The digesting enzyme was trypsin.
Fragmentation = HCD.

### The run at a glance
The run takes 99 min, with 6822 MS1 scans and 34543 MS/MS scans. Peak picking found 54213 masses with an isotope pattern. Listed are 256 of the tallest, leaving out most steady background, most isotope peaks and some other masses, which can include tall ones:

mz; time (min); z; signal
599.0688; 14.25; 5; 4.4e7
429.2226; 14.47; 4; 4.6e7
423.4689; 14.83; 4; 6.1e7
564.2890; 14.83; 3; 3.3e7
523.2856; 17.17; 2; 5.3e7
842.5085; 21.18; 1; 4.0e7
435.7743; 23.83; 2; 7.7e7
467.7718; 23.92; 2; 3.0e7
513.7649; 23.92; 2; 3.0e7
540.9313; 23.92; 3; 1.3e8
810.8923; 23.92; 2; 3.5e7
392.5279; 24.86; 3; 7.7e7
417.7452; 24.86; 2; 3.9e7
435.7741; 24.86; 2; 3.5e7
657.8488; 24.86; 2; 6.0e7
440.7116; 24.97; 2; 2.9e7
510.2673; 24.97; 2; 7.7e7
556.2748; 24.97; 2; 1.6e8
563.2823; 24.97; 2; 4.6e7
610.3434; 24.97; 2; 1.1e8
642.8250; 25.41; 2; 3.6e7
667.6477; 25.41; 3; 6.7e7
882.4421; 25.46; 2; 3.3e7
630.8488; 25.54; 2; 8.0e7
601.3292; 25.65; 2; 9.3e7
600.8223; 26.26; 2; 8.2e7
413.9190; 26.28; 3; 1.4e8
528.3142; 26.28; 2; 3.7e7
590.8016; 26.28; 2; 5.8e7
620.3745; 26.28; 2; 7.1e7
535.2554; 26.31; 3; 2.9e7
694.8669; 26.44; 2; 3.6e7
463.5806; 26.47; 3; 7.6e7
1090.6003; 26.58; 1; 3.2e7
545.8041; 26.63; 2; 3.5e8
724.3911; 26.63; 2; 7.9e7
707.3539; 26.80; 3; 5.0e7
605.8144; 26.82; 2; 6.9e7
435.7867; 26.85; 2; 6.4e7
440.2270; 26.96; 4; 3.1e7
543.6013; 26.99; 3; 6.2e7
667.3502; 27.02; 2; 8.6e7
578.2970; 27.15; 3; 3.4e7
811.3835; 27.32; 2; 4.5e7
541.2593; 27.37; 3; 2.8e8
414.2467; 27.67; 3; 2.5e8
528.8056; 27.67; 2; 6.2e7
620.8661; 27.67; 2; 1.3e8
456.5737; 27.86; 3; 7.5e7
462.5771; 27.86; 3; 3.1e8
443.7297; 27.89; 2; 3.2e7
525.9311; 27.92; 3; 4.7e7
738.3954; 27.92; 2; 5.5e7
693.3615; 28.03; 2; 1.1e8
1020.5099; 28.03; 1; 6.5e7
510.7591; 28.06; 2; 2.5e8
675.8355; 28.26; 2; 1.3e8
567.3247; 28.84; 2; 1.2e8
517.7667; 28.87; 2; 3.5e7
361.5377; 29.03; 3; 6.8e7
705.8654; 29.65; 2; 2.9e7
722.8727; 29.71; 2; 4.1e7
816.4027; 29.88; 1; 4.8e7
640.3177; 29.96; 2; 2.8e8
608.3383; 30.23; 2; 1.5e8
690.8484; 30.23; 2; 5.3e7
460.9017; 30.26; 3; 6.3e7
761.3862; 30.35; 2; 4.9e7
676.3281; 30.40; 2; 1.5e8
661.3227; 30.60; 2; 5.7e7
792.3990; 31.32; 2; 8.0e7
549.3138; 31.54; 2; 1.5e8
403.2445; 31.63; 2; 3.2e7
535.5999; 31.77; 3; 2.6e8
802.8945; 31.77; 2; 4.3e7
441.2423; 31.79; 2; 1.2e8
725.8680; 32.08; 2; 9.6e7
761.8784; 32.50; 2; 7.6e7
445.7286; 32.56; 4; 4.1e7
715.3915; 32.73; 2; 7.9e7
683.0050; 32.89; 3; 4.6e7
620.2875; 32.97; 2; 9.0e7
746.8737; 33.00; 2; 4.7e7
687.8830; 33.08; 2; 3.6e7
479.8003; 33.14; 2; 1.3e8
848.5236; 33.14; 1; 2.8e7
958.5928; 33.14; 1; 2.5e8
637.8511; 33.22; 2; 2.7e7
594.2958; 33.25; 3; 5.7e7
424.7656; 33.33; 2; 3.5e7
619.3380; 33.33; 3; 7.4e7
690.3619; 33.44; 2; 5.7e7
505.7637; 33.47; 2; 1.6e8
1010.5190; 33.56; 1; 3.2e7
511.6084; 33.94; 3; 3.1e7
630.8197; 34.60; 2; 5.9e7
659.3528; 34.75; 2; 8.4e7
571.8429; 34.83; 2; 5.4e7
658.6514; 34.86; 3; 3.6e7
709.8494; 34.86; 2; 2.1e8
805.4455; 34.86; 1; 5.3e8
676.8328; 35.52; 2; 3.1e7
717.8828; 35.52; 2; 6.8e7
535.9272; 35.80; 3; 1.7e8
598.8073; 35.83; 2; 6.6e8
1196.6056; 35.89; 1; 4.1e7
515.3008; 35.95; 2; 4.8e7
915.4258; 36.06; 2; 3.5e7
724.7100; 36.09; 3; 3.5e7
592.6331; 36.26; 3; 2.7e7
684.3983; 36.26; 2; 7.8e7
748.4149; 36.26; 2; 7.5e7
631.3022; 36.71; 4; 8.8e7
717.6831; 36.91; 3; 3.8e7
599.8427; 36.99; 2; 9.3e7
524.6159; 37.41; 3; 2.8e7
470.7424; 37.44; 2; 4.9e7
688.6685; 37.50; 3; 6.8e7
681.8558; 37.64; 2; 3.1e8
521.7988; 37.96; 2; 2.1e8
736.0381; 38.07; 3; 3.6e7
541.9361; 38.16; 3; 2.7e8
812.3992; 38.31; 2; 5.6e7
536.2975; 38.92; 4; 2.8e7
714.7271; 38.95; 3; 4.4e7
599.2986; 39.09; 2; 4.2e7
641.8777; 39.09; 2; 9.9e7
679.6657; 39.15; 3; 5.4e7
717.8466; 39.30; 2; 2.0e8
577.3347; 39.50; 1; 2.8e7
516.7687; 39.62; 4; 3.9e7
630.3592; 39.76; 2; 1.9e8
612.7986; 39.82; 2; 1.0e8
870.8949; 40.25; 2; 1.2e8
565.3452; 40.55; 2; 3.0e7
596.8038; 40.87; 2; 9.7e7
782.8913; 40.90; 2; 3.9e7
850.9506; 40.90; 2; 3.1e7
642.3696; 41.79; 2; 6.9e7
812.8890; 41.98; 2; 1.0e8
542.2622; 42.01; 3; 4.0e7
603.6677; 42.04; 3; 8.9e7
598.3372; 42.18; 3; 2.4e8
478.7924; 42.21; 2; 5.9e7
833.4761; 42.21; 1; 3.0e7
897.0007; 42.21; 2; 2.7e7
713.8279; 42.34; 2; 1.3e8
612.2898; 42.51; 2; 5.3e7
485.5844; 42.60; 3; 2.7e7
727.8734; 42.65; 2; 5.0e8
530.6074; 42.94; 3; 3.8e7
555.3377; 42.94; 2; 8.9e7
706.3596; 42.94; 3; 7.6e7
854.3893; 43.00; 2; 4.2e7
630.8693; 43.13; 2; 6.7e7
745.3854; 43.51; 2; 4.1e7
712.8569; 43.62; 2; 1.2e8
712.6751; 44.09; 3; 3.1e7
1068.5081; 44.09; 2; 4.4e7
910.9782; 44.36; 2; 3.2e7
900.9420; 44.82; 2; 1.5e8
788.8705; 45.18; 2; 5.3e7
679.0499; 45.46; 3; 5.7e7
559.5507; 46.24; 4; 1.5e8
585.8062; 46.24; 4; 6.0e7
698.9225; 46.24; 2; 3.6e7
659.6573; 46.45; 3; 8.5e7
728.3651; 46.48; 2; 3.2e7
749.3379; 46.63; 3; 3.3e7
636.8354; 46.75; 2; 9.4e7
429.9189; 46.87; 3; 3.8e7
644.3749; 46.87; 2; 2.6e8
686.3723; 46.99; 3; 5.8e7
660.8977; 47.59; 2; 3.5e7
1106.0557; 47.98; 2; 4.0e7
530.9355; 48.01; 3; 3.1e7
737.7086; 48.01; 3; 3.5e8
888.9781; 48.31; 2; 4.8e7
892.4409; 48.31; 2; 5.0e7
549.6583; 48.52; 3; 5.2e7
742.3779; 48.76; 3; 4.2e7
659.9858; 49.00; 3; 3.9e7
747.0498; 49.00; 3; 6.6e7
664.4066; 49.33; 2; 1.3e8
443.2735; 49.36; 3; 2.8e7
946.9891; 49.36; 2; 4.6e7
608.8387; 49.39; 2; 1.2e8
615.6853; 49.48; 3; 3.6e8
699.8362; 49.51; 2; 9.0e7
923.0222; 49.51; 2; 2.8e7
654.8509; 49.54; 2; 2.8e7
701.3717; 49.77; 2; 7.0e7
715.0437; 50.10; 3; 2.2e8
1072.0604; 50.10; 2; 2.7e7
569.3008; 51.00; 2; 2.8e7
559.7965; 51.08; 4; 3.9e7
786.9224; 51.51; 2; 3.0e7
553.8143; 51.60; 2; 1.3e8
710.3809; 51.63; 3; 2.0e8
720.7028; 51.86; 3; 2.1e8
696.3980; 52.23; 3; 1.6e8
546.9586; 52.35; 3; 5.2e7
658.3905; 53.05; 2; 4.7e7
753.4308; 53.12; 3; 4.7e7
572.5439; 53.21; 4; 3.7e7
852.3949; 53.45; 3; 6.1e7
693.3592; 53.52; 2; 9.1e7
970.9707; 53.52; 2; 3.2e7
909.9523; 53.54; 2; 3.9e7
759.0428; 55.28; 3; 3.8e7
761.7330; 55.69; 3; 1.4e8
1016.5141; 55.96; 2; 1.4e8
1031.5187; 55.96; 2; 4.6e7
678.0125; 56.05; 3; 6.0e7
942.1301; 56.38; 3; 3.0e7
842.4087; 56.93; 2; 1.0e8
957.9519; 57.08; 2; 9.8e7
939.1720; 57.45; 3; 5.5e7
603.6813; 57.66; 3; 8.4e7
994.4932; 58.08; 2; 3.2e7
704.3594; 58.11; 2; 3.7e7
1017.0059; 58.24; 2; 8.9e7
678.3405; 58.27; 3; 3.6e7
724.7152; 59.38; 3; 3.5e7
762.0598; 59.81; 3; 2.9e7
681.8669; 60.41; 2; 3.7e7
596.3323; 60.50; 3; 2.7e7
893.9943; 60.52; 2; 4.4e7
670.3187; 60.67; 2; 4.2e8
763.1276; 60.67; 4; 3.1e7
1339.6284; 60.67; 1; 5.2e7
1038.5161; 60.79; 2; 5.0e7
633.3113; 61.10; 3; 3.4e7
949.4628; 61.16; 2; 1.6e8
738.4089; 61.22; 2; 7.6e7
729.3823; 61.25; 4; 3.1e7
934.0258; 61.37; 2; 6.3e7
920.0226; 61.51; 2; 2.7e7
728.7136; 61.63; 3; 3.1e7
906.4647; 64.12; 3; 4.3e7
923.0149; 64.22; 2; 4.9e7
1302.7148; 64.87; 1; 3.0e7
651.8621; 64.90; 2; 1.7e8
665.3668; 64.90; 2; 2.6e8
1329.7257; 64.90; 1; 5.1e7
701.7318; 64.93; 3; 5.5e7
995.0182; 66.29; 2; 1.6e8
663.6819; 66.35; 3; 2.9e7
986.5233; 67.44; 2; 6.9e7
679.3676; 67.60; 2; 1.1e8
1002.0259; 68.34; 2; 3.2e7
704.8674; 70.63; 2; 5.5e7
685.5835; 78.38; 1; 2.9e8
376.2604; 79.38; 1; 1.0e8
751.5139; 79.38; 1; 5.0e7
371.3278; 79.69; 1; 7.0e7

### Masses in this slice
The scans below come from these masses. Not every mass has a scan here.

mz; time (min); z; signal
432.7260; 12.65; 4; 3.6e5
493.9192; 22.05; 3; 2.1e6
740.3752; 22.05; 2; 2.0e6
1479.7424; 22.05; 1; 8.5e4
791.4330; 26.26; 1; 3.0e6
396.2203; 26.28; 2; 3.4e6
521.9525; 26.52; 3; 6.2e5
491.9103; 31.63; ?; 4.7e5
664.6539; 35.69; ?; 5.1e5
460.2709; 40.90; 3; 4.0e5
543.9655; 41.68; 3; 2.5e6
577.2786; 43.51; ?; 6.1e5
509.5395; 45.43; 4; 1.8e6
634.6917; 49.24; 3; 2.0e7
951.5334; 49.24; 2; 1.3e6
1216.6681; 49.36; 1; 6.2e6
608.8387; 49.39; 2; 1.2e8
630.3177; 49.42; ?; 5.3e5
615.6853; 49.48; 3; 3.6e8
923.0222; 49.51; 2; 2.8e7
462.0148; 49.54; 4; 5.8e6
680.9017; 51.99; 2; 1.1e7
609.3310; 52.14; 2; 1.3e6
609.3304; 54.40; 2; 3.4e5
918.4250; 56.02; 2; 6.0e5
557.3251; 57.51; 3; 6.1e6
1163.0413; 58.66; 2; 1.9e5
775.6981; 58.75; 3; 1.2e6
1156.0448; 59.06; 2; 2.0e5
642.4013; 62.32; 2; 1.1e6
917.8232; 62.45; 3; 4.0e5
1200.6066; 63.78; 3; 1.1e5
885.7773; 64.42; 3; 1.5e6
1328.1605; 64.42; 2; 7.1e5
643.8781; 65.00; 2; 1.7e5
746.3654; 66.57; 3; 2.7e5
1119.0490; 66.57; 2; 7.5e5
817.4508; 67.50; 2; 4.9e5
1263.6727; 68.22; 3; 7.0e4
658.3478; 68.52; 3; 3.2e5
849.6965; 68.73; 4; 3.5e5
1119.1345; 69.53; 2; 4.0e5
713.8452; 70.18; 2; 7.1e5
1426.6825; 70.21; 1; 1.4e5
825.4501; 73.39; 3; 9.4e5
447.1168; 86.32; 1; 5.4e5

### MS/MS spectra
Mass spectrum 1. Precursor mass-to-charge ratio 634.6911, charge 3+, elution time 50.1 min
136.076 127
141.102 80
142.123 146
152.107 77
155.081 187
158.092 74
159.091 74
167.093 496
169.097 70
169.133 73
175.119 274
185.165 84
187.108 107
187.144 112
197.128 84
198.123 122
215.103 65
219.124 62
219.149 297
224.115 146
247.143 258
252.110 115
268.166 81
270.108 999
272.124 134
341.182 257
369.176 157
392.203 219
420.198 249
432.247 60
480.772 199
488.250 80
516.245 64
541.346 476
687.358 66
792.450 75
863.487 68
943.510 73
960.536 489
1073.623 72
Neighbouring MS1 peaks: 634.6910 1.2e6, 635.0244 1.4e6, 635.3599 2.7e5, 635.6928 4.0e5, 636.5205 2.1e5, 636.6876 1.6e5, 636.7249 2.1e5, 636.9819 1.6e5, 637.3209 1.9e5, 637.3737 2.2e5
Top hit: LTPGDVFVIPAGH(cam)PVAVR
Match confidence: 0.40
Competing matches: none of these [0.60]
Matched peaks: 158.092 [y1-NH3+], 175.119 [y1+], 187.144 [a2+], 197.128 [b2-H2O+], 268.166 [internal PVA], 270.108 [internal PGD], 272.124 [internal GDV], 369.176 [internal PGDV], 420.198 [internal PAGH(cam)], 432.247 [y8++], 480.772 [y9++], 516.245 [internal PGDVF], 541.346 [y5+], 792.450 [y7+], 863.487 [y8+], 943.510 [y9-NH3+], 960.536 [y9+], 1073.623 [y10+]

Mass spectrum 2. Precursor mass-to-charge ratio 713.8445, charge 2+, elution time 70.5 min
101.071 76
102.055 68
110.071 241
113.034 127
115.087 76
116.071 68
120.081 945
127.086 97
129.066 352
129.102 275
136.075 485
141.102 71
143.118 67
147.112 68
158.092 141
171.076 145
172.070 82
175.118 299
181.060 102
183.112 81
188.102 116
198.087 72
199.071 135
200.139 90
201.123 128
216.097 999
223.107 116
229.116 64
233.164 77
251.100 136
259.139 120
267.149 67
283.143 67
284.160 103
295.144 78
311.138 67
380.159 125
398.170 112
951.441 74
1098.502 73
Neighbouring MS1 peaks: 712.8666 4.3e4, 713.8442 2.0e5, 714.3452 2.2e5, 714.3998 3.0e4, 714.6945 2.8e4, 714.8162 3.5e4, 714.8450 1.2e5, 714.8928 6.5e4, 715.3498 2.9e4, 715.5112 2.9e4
Top hit: TNIFSYFFMTR
Match confidence: 0.90
Competing matches: none found
Matched peaks: 120.081 [imm F], 136.075 [imm Y], 158.092 [y1-NH3+], 175.118 [y1+], 188.102 [a2+], 198.087 [b2-H2O+], 199.071 [b2-NH3+], 216.097 [b2+], 259.139 [y2-NH3+], 267.149 [internal FF-CO], 283.143 [internal YF-CO], 295.144 [internal FF], 311.138 [internal YF], 380.159 [internal FSY-H2O], 398.170 [internal FSY], 951.441 [y7+], 1098.502 [y8+]

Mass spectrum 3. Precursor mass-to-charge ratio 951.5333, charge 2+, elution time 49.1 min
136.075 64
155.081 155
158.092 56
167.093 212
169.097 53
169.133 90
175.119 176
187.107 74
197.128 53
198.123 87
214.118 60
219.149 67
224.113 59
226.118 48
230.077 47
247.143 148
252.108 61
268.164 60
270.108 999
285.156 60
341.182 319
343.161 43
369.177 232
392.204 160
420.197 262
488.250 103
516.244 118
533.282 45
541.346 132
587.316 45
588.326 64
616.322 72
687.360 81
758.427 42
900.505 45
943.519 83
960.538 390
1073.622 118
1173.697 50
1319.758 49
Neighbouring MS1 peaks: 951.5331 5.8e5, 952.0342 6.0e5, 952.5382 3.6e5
Top hit: LTPGDVFVIPAGH(cam)PVAVR
Match confidence: 0.35
Competing matches: none of these [0.65]
Matched peaks: 158.092 [y1-NH3+], 175.119 [y1+], 197.128 [b2-H2O+], 226.118 [internal PAG], 268.164 [internal PVA], 270.108 [internal PGD], 369.177 [internal PGDV], 420.197 [internal PAGH(cam)], 516.244 [internal PGDVF], 541.346 [y5+], 616.322 [internal PAGH(cam)PV], 758.427 [y14-H2O++], 943.519 [y9-NH3+], 960.538 [y9+], 1073.622 [y10+], 1319.758 [y12+]

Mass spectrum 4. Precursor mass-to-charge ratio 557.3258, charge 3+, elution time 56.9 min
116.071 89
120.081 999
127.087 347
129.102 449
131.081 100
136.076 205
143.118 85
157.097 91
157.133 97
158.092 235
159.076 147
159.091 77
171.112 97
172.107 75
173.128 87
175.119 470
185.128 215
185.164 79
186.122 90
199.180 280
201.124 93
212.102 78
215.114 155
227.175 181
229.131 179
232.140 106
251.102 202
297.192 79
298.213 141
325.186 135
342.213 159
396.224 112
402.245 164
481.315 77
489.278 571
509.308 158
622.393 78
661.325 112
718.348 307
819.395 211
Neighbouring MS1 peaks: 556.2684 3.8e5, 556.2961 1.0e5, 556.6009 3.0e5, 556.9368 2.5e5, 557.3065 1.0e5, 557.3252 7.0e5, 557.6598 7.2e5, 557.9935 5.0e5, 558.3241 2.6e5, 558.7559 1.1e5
Top hit: LLGK(carb)IALVTGGDSGIGR
Match confidence: 0.60
Competing matches: (carb)-LLGKIALVTGGDSGIGR [0.15]; (carb)-LIGKIALVTGGDSGIGR [0.15]
Matched peaks (best match): 158.092 [y1-NH3+], 175.119 [y1+], 199.180 [a2+], 215.114 [y2-NH3+], 227.175 [b2+], 232.140 [y2+], 298.213 [internal IAL], 342.213 [internal LGK(carb)], 402.245 [y4+], 489.278 [y5+], 622.393 [b6-NH3+], 661.325 [y7+], 718.348 [y8+], 819.395 [y9+]

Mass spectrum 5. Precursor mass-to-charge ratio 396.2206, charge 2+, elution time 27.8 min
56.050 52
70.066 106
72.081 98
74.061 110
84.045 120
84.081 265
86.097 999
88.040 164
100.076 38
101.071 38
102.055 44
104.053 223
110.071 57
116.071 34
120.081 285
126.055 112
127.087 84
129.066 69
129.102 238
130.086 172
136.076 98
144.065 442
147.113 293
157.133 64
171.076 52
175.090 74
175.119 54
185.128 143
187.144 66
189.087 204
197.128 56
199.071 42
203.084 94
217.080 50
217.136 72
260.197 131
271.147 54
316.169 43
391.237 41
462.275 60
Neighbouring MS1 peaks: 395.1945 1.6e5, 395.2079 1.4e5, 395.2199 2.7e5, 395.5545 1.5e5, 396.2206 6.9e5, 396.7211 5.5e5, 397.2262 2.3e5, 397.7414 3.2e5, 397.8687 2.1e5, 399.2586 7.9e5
Top hit: DTLAMIK
Match confidence: 0.99
Competing matches: none found
Matched peaks: 74.061 [imm T], 84.081 [imm K-NH3], 86.097 [imm L/I], 88.040 [a1+], 104.053 [imm M], 129.102 [y1-H2O+], 130.086 [y1-NH3+], 147.113 [y1+], 157.133 [internal LA-CO], 175.090 [internal AM-CO], 185.128 [internal LA], 189.087 [a2+], 199.071 [b2-H2O+], 203.084 [internal AM], 217.080 [b2+], 260.197 [y2+], 316.169 [internal LAM], 391.237 [y3+], 462.275 [y4+]

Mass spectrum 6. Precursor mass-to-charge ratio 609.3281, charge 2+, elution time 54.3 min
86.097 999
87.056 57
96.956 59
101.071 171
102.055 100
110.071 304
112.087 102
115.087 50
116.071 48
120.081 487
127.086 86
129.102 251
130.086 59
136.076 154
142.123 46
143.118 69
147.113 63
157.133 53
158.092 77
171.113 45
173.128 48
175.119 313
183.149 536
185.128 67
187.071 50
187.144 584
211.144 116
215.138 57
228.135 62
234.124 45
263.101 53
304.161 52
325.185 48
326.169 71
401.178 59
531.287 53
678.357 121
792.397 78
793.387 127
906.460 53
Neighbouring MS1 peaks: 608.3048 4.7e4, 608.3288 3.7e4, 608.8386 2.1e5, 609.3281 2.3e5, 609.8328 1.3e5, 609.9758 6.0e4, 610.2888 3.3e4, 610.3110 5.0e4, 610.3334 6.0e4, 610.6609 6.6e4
Top hit: TLPIN(deam)FLNER
Match confidence: 0.98
Competing matches: none found
Matched peaks: 86.097 [imm L/I], 87.056 [imm N], 102.055 [imm E], 112.087 [imm R-NH3], 120.081 [imm F], 158.092 [y1-NH3+], 175.119 [y1+], 183.149 [internal LP-CO], 187.144 [a2+], 211.144 [internal LP], 215.138 [b2+], 228.135 [internal LN], 263.101 [internal N(deam)F], 304.161 [y2+], 326.169 [internal PIN(deam)], 401.178 [y3-NH3+], 531.287 [y4+], 678.357 [y5+], 793.387 [y6+], 906.460 [y7+]

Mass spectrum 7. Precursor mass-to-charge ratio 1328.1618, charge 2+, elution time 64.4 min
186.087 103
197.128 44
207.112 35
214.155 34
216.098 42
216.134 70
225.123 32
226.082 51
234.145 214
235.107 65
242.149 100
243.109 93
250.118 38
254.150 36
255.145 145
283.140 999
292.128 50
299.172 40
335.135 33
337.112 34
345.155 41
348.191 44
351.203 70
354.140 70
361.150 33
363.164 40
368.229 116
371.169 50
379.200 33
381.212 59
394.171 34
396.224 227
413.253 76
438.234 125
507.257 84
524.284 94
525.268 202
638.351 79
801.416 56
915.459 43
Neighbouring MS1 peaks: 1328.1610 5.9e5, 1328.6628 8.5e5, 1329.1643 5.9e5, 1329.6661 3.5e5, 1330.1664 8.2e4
Top hit: PGQLQSFLLSGNQNQQNYLSGFSK
Match confidence: 0.90
Competing matches: none found
Matched peaks: 186.087 [internal GQ], 207.112 [internal SF-CO], 214.155 [internal QL-CO], 216.098 [internal QS], 216.134 [y2-H2O+], 234.145 [y2+], 235.107 [internal SF], 242.149 [internal QL], 243.109 [internal NQ], 255.145 [a3+], 283.140 [b3+], 292.128 [internal SGF], 299.172 [internal GQL], 345.155 [internal QSF-H2O], 348.191 [internal SFL], 363.164 [internal QSF], 368.229 [a4+], 371.169 [internal QNQ], 379.200 [b4-NH3+], 381.212 [y3+], 396.224 [b4+], 438.234 [y4+], 507.257 [b5-NH3+], 524.284 [b5+], 525.268 [y5+], 638.351 [y6+], 801.416 [y7+], 915.459 [y8+]

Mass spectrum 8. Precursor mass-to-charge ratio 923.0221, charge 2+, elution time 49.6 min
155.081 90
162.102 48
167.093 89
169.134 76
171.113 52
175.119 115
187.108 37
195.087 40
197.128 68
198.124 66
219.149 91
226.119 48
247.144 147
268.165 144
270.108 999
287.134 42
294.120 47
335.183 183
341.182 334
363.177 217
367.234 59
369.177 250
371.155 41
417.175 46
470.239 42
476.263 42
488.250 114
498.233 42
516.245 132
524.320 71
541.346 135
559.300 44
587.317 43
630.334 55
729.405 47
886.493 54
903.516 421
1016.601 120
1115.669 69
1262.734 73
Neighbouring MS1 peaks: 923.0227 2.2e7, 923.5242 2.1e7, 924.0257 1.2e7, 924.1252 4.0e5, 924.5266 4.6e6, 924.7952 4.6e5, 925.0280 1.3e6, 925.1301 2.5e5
Top hit: LTPGDVFVIPAGHPVAVR
Match confidence: 0.90
Competing matches: none found
Matched peaks: 175.119 [y1+], 197.128 [b2-H2O+], 226.119 [internal PAG], 268.165 [internal PVA], 270.108 [internal PGD], 363.177 [internal PAGH], 367.234 [internal PVAV], 369.177 [internal PGDV], 371.155 [internal TPGD], 516.245 [internal PGDVF], 524.320 [y5-NH3+], 541.346 [y5+], 559.300 [internal PAGHPV], 886.493 [y9-NH3+], 903.516 [y9+], 1016.601 [y10+], 1115.669 [y11+], 1262.734 [y12+]

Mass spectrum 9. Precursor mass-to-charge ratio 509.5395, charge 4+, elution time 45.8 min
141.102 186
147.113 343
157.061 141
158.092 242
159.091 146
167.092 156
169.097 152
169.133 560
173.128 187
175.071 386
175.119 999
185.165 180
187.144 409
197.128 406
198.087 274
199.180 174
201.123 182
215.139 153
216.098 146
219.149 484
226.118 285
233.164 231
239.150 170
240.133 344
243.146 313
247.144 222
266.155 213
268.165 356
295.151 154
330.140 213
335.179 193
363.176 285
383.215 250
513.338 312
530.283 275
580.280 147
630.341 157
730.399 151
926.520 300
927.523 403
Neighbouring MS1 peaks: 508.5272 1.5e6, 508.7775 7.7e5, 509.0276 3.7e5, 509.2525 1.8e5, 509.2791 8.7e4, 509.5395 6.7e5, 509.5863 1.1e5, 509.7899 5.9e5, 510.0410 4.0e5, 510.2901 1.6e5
Top hit: no reliable match

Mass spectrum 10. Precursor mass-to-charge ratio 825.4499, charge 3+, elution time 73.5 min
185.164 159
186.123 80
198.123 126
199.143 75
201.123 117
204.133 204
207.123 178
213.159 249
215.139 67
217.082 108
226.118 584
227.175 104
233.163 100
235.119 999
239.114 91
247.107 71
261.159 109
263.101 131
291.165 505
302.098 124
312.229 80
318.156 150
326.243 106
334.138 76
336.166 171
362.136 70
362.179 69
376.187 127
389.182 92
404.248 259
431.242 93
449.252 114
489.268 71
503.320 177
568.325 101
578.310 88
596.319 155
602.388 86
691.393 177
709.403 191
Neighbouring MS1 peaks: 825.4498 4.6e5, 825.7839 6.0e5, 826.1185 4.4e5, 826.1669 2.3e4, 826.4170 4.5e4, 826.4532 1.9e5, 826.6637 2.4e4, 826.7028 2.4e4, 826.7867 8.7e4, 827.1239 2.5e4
Top hit: PHTLFLPQYTDADFILVVLSGK
Match confidence: 0.45
Competing matches: PHTIFLPQYTDADFILVVLSGK [0.45]
Matched peaks (best match): 185.164 [internal LV-CO], 186.123 [y2-H2O+], 198.123 [internal PQ-CO], 199.143 [internal VV], 201.123 [internal LS], 204.133 [y2+], 207.123 [a2+], 213.159 [internal LV], 215.139 [internal TL], 217.082 [internal TD], 226.118 [internal PQ], 227.175 [internal IL], 233.163 [internal LF-CO], 235.119 [b2+], 239.114 [internal HT], 261.159 [internal LF], 263.101 [internal DF], 291.165 [y3+], 302.098 [internal DAD], 312.229 [internal LVV], 318.156 [b3-H2O+], 326.243 [internal ILV], 334.138 [internal ADF], 336.166 [b3+], 376.187 [internal DFI], 389.182 [internal PQY], 404.248 [y4+], 431.242 [b4-H2O+], 449.252 [b4+], 489.268 [internal DFIL], 503.320 [y5+], 568.325 [a5+], 578.310 [b5-H2O+], 596.319 [b5+], 602.388 [y6+], 691.393 [b6-H2O+], 709.403 [b6+]

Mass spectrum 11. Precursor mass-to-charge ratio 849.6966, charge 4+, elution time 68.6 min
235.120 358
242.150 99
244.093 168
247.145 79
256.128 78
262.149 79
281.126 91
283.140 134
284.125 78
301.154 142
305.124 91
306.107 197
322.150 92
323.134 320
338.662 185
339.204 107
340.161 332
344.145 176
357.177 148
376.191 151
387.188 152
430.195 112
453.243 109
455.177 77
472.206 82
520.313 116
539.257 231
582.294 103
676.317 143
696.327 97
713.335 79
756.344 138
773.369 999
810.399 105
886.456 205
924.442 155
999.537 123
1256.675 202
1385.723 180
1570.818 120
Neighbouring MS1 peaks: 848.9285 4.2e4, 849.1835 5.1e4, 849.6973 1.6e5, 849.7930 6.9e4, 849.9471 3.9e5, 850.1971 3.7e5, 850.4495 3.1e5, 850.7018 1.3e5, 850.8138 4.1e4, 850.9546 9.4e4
Top hit: YPQLQDLDIFISSVEIKEGALM(ox)LPHYNSR selected as M+3
Match confidence: 0.55
Competing matches: none of these [0.45]
Matched peaks: 242.150 [internal GAL], 262.149 [y2+], 338.662 [y5++], 339.204 [internal PQL], 344.145 [internal DLD], 357.177 [internal LQD], 376.191 [y3+], 387.188 [y6++], 472.206 [internal QDLD], 539.257 [y4+], 676.317 [y5+], 756.344 [y6-NH3+], 773.369 [y6+], 886.456 [y7+]

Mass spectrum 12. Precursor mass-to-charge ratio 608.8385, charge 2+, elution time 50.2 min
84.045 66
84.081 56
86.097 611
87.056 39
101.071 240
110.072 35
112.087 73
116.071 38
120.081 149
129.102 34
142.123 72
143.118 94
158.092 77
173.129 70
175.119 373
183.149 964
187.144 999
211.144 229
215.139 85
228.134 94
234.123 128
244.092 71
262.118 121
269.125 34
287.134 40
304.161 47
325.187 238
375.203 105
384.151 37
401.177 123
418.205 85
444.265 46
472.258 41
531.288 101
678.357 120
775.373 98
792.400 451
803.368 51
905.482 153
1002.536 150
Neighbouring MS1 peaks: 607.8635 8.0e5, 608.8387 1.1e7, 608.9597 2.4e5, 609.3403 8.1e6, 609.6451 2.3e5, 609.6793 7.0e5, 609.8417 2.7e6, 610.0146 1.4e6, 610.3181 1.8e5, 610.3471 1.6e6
Against scan 6, the neutral mass is about 0.98 Da lighter. The peaks in common include that scan's b2+, y1+, y2+, y4+ and y5+. Moved by the same mass: that scan's y6+ to 792.400, y7+ to 905.482.
Top hit: TLPINFLNER
Match confidence: 0.99
Competing matches: none found
Matched peaks: 84.045 [imm E-H2O], 86.097 [imm L/I], 87.056 [imm N], 112.087 [imm R-NH3], 120.081 [imm F], 158.092 [y1-NH3+], 175.119 [y1+], 183.149 [internal LP-CO], 187.144 [a2+], 211.144 [internal LP], 215.139 [b2+], 228.134 [internal IN], 234.123 [internal NF-CO], 244.092 [internal NE], 262.118 [internal NF], 287.134 [y2-NH3+], 304.161 [y2+], 325.187 [internal PIN], 375.203 [internal INF], 401.177 [y3-NH3+], 418.205 [y3+], 472.258 [internal PINF], 531.288 [y4+], 678.357 [y5+], 775.373 [y6-NH3+], 792.400 [y6+], 905.482 [y7+], 1002.536 [y8+]

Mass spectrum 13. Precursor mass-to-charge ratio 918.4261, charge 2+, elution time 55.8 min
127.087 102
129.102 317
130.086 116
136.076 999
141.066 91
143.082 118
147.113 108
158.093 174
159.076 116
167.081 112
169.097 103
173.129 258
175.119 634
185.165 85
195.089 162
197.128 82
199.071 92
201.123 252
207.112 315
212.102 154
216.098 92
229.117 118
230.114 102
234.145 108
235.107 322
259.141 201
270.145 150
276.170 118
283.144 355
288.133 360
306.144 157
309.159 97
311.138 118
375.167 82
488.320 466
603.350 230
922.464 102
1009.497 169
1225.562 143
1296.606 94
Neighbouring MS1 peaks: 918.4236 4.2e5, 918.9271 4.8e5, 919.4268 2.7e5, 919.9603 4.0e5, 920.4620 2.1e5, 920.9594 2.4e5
Top hit: ASFYAASESGFDDLVTR
Match confidence: 0.99
Competing matches: none found
Matched peaks: 136.076 [imm Y], 141.066 [b2-H2O+], 143.082 [internal AA], 158.093 [y1-NH3+], 159.076 [b2+], 173.129 [internal VT-CO], 175.119 [y1+], 201.123 [internal VT], 207.112 [internal SF-CO], 212.102 [internal AAS-H2O], 229.117 [internal DL], 230.114 [internal AAS], 235.107 [internal SF], 259.141 [y2-NH3+], 276.170 [y2+], 283.144 [internal FY-CO], 288.133 [b3-H2O+], 306.144 [b3+], 311.138 [internal FY], 488.320 [y4+], 603.350 [y5+], 922.464 [y8+], 1009.497 [y9+], 1225.562 [y11+], 1296.606 [y12+]

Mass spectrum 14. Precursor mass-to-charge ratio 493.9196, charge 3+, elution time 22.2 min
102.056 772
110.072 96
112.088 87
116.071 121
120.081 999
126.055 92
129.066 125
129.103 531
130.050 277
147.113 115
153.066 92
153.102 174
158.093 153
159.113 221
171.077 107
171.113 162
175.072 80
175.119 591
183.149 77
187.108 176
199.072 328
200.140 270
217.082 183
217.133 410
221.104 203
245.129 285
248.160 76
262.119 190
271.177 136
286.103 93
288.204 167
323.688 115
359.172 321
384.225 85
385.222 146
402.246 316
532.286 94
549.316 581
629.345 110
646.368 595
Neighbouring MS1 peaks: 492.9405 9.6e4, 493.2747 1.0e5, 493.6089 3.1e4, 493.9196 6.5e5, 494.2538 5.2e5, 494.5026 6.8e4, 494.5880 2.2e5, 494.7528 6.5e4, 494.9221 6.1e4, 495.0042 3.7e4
Top hit: KSVSSESEPFNLR
Match confidence: 0.90
Competing matches: none found
Matched peaks: 102.056 [imm E], 112.088 [imm R-NH3], 120.081 [imm F], 158.093 [y1-NH3+], 159.113 [internal SV-CO], 175.072 [internal SS], 175.119 [y1+], 187.108 [internal SV], 199.072 [internal SE-H2O], 217.082 [internal SE], 217.133 [internal PF-CO], 245.129 [internal PF], 262.119 [internal FN], 271.177 [y2-NH3+], 288.204 [y2+], 323.688 [y5++], 359.172 [internal PFN], 384.225 [b4-H2O+], 385.222 [y3-NH3+], 402.246 [y3+], 532.286 [y4-NH3+], 549.316 [y4+], 629.345 [y5-NH3+], 646.368 [y5+]

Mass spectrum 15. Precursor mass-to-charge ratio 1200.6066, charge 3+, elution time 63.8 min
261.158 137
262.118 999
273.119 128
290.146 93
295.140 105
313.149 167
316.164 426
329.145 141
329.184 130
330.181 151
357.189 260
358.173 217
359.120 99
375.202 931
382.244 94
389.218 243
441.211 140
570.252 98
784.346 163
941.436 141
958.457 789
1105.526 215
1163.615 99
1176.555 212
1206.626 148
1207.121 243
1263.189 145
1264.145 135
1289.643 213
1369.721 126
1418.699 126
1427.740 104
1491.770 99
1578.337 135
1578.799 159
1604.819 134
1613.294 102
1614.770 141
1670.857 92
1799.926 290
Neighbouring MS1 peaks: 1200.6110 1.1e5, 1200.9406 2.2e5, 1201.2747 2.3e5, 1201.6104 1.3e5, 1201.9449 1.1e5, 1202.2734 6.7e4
Top hit: NFLAGDEDNVISQIQRPVK(cam)ELAFPGSAQEVDR
Match confidence: 0.35
Competing matches: none of these [0.65]
Matched peaks: 261.158 [internal FL], 262.118 [b2+], 273.119 [y2-NH3+], 290.146 [y2+], 313.149 [internal PGSA], 316.164 [internal AFP], 329.145 [internal DNV], 329.184 [internal ISQ], 357.189 [b3-H2O+], 358.173 [b3-NH3+], 359.120 [internal EDN], 375.202 [b3+], 382.244 [internal PVK(cam)], 389.218 [y3+], 441.211 [internal PGSAQ], 570.252 [internal PGSAQE], 941.436 [y9-NH3+], 958.457 [y9+], 1105.526 [y10+], 1176.555 [y11+], 1206.626 [y21++], 1207.121 [y21++ M+1], 1263.189 [y22++], 1289.643 [y12+], 1369.721 [y24++], 1418.699 [y13+], 1491.770 [y26++], 1604.819 [y29-NH3++], 1613.294 [y29++], 1799.926 [y16+]

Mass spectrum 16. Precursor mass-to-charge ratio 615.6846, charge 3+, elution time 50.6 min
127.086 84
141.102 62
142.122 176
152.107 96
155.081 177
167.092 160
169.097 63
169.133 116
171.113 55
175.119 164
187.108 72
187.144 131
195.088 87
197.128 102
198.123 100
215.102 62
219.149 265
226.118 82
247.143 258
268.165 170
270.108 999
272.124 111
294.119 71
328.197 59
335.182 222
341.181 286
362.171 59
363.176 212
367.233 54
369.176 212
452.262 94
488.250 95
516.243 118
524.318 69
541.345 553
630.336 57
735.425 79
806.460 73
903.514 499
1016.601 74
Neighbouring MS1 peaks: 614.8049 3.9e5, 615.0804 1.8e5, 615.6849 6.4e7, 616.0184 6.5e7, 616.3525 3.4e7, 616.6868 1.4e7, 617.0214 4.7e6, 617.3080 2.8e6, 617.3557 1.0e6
Same neutral mass as scan 8, in a different charge state. Recurring here: that scan's y1+, y5+, y9+ and y10+.
Top hit: LTPGDVFVIPAGHPVAVR
Match confidence: 0.90
Competing matches: none found
Matched peaks: 175.119 [y1+], 187.144 [a2+], 197.128 [b2-H2O+], 226.118 [internal PAG], 268.165 [internal PVA], 270.108 [internal PGD], 272.124 [internal GDV], 328.197 [y3-NH3+], 362.171 [internal DVF], 363.176 [internal PAGH], 367.233 [internal PVAV], 369.176 [internal PGDV], 452.262 [y9++], 516.243 [internal PGDVF], 524.318 [y5-NH3+], 541.345 [y5+], 735.425 [y7+], 806.460 [y8+], 903.514 [y9+], 1016.601 [y10+]

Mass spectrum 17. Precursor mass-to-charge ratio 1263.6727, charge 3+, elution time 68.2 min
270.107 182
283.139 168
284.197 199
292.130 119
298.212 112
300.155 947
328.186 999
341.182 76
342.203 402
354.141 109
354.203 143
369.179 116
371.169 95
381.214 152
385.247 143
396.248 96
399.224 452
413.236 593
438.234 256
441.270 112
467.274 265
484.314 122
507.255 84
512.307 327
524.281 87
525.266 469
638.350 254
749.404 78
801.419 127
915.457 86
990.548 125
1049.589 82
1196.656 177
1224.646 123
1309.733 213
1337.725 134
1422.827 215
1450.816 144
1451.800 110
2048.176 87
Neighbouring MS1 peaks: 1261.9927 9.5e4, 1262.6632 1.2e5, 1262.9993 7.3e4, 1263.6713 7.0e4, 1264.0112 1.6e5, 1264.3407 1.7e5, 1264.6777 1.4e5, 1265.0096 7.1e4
Top hit: VLDLAIPVNRPGQLQSFLLSGNK(carb)NQQNYLSGFSK
Match confidence: 0.30
Competing matches: none of these [0.70]
Matched peaks: 283.139 [internal PGQ], 292.130 [internal SGF], 298.212 [internal LAI], 300.155 [internal DLA], 328.186 [b3+], 342.203 [internal LDL], 371.169 [internal NQQ], 381.214 [y3+], 413.236 [internal LDLA], 438.234 [y4+], 441.270 [b4+], 467.274 [internal PVNR], 484.314 [a5+], 507.255 [y5-H2O+], 512.307 [b5+], 524.281 [internal PGQLQ], 525.266 [y5+], 638.350 [y6+], 801.419 [y7+], 915.457 [y8+], 1309.733 [b24++]

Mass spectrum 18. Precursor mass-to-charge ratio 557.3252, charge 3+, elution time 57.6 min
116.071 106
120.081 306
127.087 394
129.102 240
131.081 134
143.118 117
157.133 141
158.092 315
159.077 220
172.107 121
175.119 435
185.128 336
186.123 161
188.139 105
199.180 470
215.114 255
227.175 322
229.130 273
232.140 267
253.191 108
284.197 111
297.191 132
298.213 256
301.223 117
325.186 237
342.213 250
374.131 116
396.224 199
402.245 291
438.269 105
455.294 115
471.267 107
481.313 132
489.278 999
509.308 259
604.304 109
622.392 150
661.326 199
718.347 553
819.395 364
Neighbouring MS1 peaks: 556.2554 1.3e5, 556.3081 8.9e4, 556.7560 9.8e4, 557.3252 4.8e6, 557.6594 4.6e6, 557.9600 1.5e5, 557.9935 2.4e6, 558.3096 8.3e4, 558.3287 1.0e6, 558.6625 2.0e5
Top hit: LLGK(carb)IALVTGGDSGIGR
Match confidence: 0.45
Competing matches: LIGK(carb)IALVTGGDSGIGR [0.45]
Matched peaks (best match): 131.081 [internal TG-CO], 157.133 [internal IA-CO], 158.092 [y1-NH3+], 159.077 [internal TG], 175.119 [y1+], 185.128 [internal IA], 199.180 [a2+], 215.114 [y2-NH3+], 227.175 [b2+], 229.130 [internal GK(carb)], 232.140 [y2+], 284.197 [b3+], 298.213 [internal IAL], 342.213 [internal LGK(carb)], 402.245 [y4+], 438.269 [b4-NH3+], 455.294 [b4+], 471.267 [y5-H2O+], 489.278 [y5+], 604.304 [y6+], 622.392 [b6-NH3+], 661.326 [y7+], 718.347 [y8+], 819.395 [y9+]

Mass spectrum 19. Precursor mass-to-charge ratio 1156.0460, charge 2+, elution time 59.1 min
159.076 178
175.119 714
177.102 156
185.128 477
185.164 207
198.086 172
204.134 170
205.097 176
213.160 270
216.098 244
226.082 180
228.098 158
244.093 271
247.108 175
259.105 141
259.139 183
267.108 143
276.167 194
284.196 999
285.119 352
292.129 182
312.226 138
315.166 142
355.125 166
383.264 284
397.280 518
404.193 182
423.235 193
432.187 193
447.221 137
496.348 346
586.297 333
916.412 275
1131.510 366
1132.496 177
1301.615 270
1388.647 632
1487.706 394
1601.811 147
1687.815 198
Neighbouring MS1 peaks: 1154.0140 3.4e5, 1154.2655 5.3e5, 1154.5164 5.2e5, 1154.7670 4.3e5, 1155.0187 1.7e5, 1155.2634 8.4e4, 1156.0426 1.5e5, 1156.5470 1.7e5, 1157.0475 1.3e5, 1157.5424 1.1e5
Top hit: SGTGFSSSIVSGLSQGSGEYFTR
Match confidence: 0.90
Competing matches: none found
Matched peaks: 159.076 [internal GT], 175.119 [y1+], 177.102 [internal GF-CO], 185.164 [internal IV-CO], 198.086 [internal SQ-H2O], 205.097 [internal GF], 213.160 [internal IV], 216.098 [internal SQ], 228.098 [b3-H2O+], 259.139 [y2-NH3+], 276.167 [y2+], 285.119 [b4-H2O+], 292.129 [internal GFS], 423.235 [y3+], 432.187 [b5-H2O+], 586.297 [y4+], 916.412 [y8+], 1131.510 [y10+], 1301.615 [y12+], 1388.647 [y13+], 1487.706 [y14+], 1687.815 [y16+]

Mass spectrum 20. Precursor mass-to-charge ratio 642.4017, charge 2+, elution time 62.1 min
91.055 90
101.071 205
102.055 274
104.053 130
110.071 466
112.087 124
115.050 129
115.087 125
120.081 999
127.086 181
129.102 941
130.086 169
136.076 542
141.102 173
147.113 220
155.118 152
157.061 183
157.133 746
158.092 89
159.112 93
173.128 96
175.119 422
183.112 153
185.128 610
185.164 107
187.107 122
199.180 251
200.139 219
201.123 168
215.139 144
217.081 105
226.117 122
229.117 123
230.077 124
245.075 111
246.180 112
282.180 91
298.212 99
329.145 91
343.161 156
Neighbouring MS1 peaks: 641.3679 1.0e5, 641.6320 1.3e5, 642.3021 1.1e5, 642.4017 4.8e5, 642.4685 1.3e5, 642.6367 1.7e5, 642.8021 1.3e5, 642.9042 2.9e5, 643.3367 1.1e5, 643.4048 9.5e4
Top hit: no peptide assigned

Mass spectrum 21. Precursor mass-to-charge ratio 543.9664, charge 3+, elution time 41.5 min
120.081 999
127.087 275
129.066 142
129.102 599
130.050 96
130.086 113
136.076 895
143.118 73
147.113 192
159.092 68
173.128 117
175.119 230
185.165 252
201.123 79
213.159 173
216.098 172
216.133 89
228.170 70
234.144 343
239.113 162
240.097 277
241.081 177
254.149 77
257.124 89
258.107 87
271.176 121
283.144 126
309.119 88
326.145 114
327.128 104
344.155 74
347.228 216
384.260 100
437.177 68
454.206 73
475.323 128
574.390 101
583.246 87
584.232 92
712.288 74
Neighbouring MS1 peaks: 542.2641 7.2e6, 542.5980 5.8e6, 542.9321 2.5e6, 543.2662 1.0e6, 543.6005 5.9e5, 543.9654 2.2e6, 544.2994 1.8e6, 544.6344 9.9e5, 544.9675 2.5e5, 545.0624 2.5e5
Top hit: unknown

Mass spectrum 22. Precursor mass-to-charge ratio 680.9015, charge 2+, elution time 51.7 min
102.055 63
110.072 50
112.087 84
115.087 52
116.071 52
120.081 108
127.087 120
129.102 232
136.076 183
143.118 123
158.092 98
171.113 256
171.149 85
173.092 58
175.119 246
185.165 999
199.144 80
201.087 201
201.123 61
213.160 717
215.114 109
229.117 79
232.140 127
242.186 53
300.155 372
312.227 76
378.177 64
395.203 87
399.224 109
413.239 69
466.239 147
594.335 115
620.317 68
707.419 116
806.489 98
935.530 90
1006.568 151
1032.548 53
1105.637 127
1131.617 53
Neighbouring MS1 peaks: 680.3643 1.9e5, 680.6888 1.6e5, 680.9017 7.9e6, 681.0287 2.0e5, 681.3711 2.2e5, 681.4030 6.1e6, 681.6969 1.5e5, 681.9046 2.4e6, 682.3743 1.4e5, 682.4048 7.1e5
Top hit: unknown

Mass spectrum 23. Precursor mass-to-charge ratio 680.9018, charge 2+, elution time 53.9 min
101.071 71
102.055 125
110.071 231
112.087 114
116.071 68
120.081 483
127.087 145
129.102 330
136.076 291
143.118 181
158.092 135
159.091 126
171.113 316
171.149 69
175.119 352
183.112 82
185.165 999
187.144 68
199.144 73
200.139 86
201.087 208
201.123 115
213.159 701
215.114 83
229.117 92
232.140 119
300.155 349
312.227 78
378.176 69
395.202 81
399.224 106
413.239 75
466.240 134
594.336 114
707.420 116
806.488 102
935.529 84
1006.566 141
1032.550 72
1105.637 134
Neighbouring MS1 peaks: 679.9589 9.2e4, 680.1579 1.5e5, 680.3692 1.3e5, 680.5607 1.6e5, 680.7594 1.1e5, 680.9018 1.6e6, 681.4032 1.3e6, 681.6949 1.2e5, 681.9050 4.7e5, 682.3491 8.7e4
Top hit: not identified

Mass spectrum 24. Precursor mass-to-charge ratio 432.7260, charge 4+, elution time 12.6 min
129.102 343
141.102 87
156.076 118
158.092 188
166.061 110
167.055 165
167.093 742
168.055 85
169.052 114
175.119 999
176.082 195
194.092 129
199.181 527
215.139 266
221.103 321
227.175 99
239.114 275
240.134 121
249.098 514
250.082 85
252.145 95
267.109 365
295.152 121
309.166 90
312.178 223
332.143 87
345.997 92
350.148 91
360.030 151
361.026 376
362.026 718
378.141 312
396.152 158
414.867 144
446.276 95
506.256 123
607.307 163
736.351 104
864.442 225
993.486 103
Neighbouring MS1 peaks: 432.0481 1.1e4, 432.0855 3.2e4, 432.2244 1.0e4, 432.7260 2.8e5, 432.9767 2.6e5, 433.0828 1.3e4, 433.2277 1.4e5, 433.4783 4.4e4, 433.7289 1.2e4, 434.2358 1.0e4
Top hit: ILLEEHEKETH(cam)HR
Match confidence: 0.75
Competing matches: none of these [0.25]
Matched peaks: 158.092 [y1-NH3+], 175.119 [y1+], 199.181 [a2+], 227.175 [b2+], 295.152 [y2-NH3+], 312.178 [y2+], 378.141 [internal EEH-H2O], 396.152 [internal EEH], 506.256 [y3+], 607.307 [y4+], 736.351 [y5+], 864.442 [b7+], 993.486 [y7+]

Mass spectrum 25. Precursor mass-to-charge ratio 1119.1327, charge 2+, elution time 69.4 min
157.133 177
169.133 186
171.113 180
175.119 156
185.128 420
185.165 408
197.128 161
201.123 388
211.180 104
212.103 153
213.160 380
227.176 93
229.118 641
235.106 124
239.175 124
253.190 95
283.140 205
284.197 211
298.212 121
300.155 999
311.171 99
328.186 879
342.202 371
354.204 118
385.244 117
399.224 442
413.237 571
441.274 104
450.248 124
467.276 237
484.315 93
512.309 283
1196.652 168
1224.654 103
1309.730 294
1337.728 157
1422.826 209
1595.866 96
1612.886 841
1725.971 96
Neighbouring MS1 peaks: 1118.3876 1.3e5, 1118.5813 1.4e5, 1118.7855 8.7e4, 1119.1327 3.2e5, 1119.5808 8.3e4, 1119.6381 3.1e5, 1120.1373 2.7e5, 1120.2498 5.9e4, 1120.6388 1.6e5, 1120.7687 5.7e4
Top hit: VLDLAIPVNRPGQLQSFLLSG
Match confidence: 0.30
Competing matches: VLDLAIPVNRPGQIQSFLLSG [0.30]; VLDLALPVNRPGQLQSFLLSG [0.30]; none of these [0.10]
Matched peaks (best match): 185.165 [a2+], 213.160 [b2+], 283.140 [internal PGQ], 298.212 [internal LAI], 300.155 [internal DLA], 311.171 [internal PVN], 328.186 [b3+], 342.202 [internal LDL], 413.237 [internal LDLA], 441.274 [b4+], 467.276 [internal PVNR], 484.315 [a5+], 512.309 [b5+], 1595.866 [y15-NH3+], 1612.886 [y15+], 1725.971 [y16+]

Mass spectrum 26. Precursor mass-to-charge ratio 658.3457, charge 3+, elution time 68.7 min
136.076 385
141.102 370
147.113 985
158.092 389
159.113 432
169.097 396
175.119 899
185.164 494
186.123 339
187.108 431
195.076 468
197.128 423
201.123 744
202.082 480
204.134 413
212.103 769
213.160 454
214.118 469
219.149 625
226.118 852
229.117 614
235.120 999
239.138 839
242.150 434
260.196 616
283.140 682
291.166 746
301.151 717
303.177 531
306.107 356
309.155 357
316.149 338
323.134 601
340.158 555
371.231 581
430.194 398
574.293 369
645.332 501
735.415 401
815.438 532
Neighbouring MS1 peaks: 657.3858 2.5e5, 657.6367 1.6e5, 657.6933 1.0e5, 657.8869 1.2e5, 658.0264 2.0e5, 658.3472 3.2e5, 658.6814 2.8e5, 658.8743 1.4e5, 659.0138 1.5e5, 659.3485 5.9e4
Top hit: unidentified

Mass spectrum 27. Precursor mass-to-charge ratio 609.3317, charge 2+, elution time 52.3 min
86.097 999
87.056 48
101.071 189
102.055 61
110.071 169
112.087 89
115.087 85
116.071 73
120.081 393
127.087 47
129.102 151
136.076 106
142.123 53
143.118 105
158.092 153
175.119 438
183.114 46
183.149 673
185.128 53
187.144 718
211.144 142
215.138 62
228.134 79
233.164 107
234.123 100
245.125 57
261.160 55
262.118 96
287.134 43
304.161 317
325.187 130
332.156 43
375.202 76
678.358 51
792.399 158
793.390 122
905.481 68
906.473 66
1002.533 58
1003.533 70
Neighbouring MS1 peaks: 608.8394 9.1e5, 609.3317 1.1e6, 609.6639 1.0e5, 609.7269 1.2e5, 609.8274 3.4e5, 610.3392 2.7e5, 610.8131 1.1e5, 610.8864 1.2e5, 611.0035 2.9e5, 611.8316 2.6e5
The same precursor as scan 6, but 2 min earlier. Recurring here: scan 6's b2+, y1+, y2+, y5+, y6+ and y7+.
Top hit: TLPIN(deam)FLNER
Match confidence: 0.85
Competing matches: TLPINFLN(deam)ER [0.05]
Matched peaks (best match): 86.097 [imm L/I], 87.056 [imm N], 102.055 [imm E], 112.087 [imm R-NH3], 120.081 [imm F], 158.092 [y1-NH3+], 175.119 [y1+], 183.149 [internal LP-CO], 187.144 [a2+], 211.144 [internal LP], 215.138 [b2+], 228.134 [internal LN], 233.164 [internal FL-CO], 261.160 [internal FL], 287.134 [y2-NH3+], 304.161 [y2+], 375.202 [internal FLN], 678.358 [y5+], 793.390 [y6+], 906.473 [y7+], 1003.533 [y8+]

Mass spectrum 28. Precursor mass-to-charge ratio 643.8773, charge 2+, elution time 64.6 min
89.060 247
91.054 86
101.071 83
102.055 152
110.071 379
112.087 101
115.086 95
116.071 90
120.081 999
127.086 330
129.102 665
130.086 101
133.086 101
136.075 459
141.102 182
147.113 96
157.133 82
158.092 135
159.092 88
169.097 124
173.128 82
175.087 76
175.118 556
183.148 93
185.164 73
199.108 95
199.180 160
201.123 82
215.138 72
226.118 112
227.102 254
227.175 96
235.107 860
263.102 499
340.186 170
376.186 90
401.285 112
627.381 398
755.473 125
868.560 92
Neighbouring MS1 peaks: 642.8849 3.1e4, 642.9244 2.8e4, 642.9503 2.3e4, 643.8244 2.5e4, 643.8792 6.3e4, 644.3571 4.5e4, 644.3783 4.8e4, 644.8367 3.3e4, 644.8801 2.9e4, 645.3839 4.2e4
Top hit: KAAVSAMPELLR selected as M+1
Match confidence: 0.45
Competing matches: none of these [0.55]
Matched peaks: 102.055 [imm E], 112.087 [imm R-NH3], 158.092 [y1-NH3+], 175.118 [y1+], 401.285 [y3+], 627.381 [y5+]

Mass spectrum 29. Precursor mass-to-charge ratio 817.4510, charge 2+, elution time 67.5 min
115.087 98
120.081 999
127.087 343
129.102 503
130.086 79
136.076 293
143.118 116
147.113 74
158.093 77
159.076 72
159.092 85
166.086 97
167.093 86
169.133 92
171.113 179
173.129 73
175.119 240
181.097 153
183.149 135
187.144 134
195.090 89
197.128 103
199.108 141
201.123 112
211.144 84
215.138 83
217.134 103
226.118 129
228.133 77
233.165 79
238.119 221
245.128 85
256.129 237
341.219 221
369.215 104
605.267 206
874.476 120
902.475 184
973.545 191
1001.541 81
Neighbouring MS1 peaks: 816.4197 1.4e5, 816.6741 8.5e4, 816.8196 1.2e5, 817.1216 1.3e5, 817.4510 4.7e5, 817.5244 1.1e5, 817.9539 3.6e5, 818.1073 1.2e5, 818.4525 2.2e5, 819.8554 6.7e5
Top hit: FREGDIIAVPTGIVF
Match confidence: 0.75
Competing matches: none of these [0.25]
Matched peaks: 120.081 [imm F], 166.086 [y1+], 238.119 [internal PTG-H2O], 256.129 [internal PTG], 369.215 [internal AVPT], 605.267 [b5+], 874.476 [a8+], 902.475 [b8+], 973.545 [a9+], 1001.541 [b9+]

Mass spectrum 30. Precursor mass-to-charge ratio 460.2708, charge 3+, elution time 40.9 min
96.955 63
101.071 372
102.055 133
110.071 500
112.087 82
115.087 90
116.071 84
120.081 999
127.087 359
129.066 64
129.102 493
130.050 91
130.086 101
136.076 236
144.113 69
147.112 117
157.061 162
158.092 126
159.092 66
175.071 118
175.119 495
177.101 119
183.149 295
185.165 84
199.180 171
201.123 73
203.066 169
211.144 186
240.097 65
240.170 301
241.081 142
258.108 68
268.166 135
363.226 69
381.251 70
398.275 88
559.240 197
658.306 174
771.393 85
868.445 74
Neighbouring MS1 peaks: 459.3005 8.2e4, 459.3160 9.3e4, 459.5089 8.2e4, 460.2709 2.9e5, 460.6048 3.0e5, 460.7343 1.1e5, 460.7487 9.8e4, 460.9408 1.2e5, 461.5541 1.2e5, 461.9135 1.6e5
Top hit: K(carb)LLLPLVSC(cam)HR
Match confidence: 0.40
Competing matches: (carb)-KLLLPLVSC(cam)HR [0.10]; none of these [0.50]
Matched peaks (best match): 110.071 [imm H], 112.087 [imm R-NH3], 144.113 [a1+], 158.092 [y1-NH3+], 175.119 [y1+], 268.166 [b2-NH3+], 381.251 [b3-NH3+], 398.275 [b3+], 559.240 [y4+], 658.306 [y5+], 771.393 [y6+], 868.445 [y7+]

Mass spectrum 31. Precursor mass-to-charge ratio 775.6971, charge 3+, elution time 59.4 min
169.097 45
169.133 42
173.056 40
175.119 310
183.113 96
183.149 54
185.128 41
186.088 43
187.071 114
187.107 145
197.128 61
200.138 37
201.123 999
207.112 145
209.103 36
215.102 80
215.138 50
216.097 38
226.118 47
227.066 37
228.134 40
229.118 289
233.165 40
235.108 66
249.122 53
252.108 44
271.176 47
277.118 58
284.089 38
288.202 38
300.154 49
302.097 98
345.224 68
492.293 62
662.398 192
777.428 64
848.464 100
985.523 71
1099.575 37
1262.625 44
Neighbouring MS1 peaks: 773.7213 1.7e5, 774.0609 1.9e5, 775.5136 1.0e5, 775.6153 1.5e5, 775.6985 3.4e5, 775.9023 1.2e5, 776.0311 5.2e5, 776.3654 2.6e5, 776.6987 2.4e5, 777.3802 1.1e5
Top hit: DIASFEDGEVYNHADAVGFIR
Match confidence: 0.99
Competing matches: none found
Matched peaks: 173.056 [internal DG], 175.119 [y1+], 185.128 [internal IA], 187.071 [internal GE], 201.123 [a2+], 207.112 [internal SF-CO], 209.103 [internal HA], 228.134 [internal AVG], 229.118 [b2+], 235.108 [internal SF], 249.122 [internal FE-CO], 252.108 [internal NH], 271.176 [y2-NH3+], 277.118 [internal FE], 284.089 [internal EDG-H2O], 288.202 [y2+], 300.154 [b3+], 302.097 [internal EDG], 492.293 [y4+], 662.398 [y6+], 777.428 [y7+], 848.464 [y8+], 985.523 [y9+], 1262.625 [y11+]

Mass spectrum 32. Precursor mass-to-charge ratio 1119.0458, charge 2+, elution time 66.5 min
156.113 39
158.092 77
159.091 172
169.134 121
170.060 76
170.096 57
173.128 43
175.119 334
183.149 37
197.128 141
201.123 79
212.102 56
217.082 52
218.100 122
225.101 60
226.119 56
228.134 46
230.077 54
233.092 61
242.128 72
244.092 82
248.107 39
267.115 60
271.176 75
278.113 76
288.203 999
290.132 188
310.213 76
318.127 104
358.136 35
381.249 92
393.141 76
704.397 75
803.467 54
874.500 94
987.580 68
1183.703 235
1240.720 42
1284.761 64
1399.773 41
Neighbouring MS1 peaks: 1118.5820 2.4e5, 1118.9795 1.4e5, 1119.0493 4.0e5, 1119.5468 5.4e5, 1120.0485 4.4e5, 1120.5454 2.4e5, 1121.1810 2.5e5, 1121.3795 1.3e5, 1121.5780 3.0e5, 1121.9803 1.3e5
Top hit: WMYNDQDTPVIAVSLTDIR
Match confidence: 0.99
Competing matches: none found
Matched peaks: 158.092 [y1-NH3+], 159.091 [imm W], 169.134 [internal PV-CO], 173.128 [internal SL-CO], 175.119 [y1+], 197.128 [internal PV], 201.123 [internal SL], 217.082 [internal DT], 230.077 [internal ND], 244.092 [internal DQ], 271.176 [y2-NH3+], 278.113 [internal YN], 288.203 [y2+], 290.132 [a2+], 310.213 [internal PVI], 318.127 [b2+], 358.136 [internal NDQ], 381.249 [internal PVIA], 393.141 [internal YND], 704.397 [y6+], 803.467 [y7+], 874.500 [y8+], 987.580 [y9+], 1183.703 [y11+], 1284.761 [y12+], 1399.773 [y13+]

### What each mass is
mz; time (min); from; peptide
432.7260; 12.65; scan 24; ILLEEHEKETH(cam)HR (uncertain)
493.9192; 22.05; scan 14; KSVSSESEPFNLR
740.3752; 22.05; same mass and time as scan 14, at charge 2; KSVSSESEPFNLR
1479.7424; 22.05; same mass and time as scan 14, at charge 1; KSVSSESEPFNLR
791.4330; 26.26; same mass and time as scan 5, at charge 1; DTLAMIK
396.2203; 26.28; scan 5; DTLAMIK
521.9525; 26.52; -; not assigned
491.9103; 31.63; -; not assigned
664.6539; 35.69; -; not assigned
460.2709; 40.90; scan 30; K(carb)LLLPLVSC(cam)HR (only a guess)
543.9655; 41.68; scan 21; not assigned
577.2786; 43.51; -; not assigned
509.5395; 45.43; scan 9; not assigned
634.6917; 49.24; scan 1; LTPGDVFVIPAGH(cam)PVAVR (only a guess)
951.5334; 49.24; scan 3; LTPGDVFVIPAGH(cam)PVAVR (only a guess)
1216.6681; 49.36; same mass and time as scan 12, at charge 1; TLPINFLNER
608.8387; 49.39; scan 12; TLPINFLNER
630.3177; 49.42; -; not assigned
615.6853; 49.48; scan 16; LTPGDVFVIPAGHPVAVR
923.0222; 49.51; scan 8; LTPGDVFVIPAGHPVAVR
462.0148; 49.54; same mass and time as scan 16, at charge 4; LTPGDVFVIPAGHPVAVR
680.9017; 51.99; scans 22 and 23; not assigned
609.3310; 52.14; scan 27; TLPIN(deam)FLNER (site uncertain)
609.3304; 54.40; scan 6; TLPIN(deam)FLNER
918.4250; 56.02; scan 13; ASFYAASESGFDDLVTR
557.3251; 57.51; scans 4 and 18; LLGK(carb)IALVTGGDSGIGR (site uncertain)
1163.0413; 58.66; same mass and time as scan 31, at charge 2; DIASFEDGEVYNHADAVGFIR
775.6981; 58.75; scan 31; DIASFEDGEVYNHADAVGFIR
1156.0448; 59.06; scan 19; SGTGFSSSIVSGLSQGSGEYFTR
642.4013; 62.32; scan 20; not assigned
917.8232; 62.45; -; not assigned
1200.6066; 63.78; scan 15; NFLAGDEDNVISQIQRPVK(cam)ELAFPGSAQEVDR (only a guess)
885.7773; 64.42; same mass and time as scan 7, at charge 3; PGQLQSFLLSGNQNQQNYLSGFSK
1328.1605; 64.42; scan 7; PGQLQSFLLSGNQNQQNYLSGFSK
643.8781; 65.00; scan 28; KAAVSAMPELLR selected as M+1 (only a guess)
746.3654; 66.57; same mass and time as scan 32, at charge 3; WMYNDQDTPVIAVSLTDIR
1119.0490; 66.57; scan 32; WMYNDQDTPVIAVSLTDIR
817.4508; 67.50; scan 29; FREGDIIAVPTGIVF (uncertain)
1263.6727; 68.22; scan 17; VLDLAIPVNRPGQLQSFLLSGNK(carb)NQQNYLSGFSK (only a guess)
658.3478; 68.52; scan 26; not assigned
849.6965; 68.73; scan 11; YPQLQDLDIFISSVEIKEGALM(ox)LPHYNSR selected as M+3 (uncertain)
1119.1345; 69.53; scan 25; VLDLAIPVNRPGQLQSFLLSG (I or L uncertain)
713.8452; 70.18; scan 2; TNIFSYFFMTR
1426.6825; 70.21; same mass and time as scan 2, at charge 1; TNIFSYFFMTR
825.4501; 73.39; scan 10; PHTLFLPQYTDADFILVVLSGK (I or L uncertain)
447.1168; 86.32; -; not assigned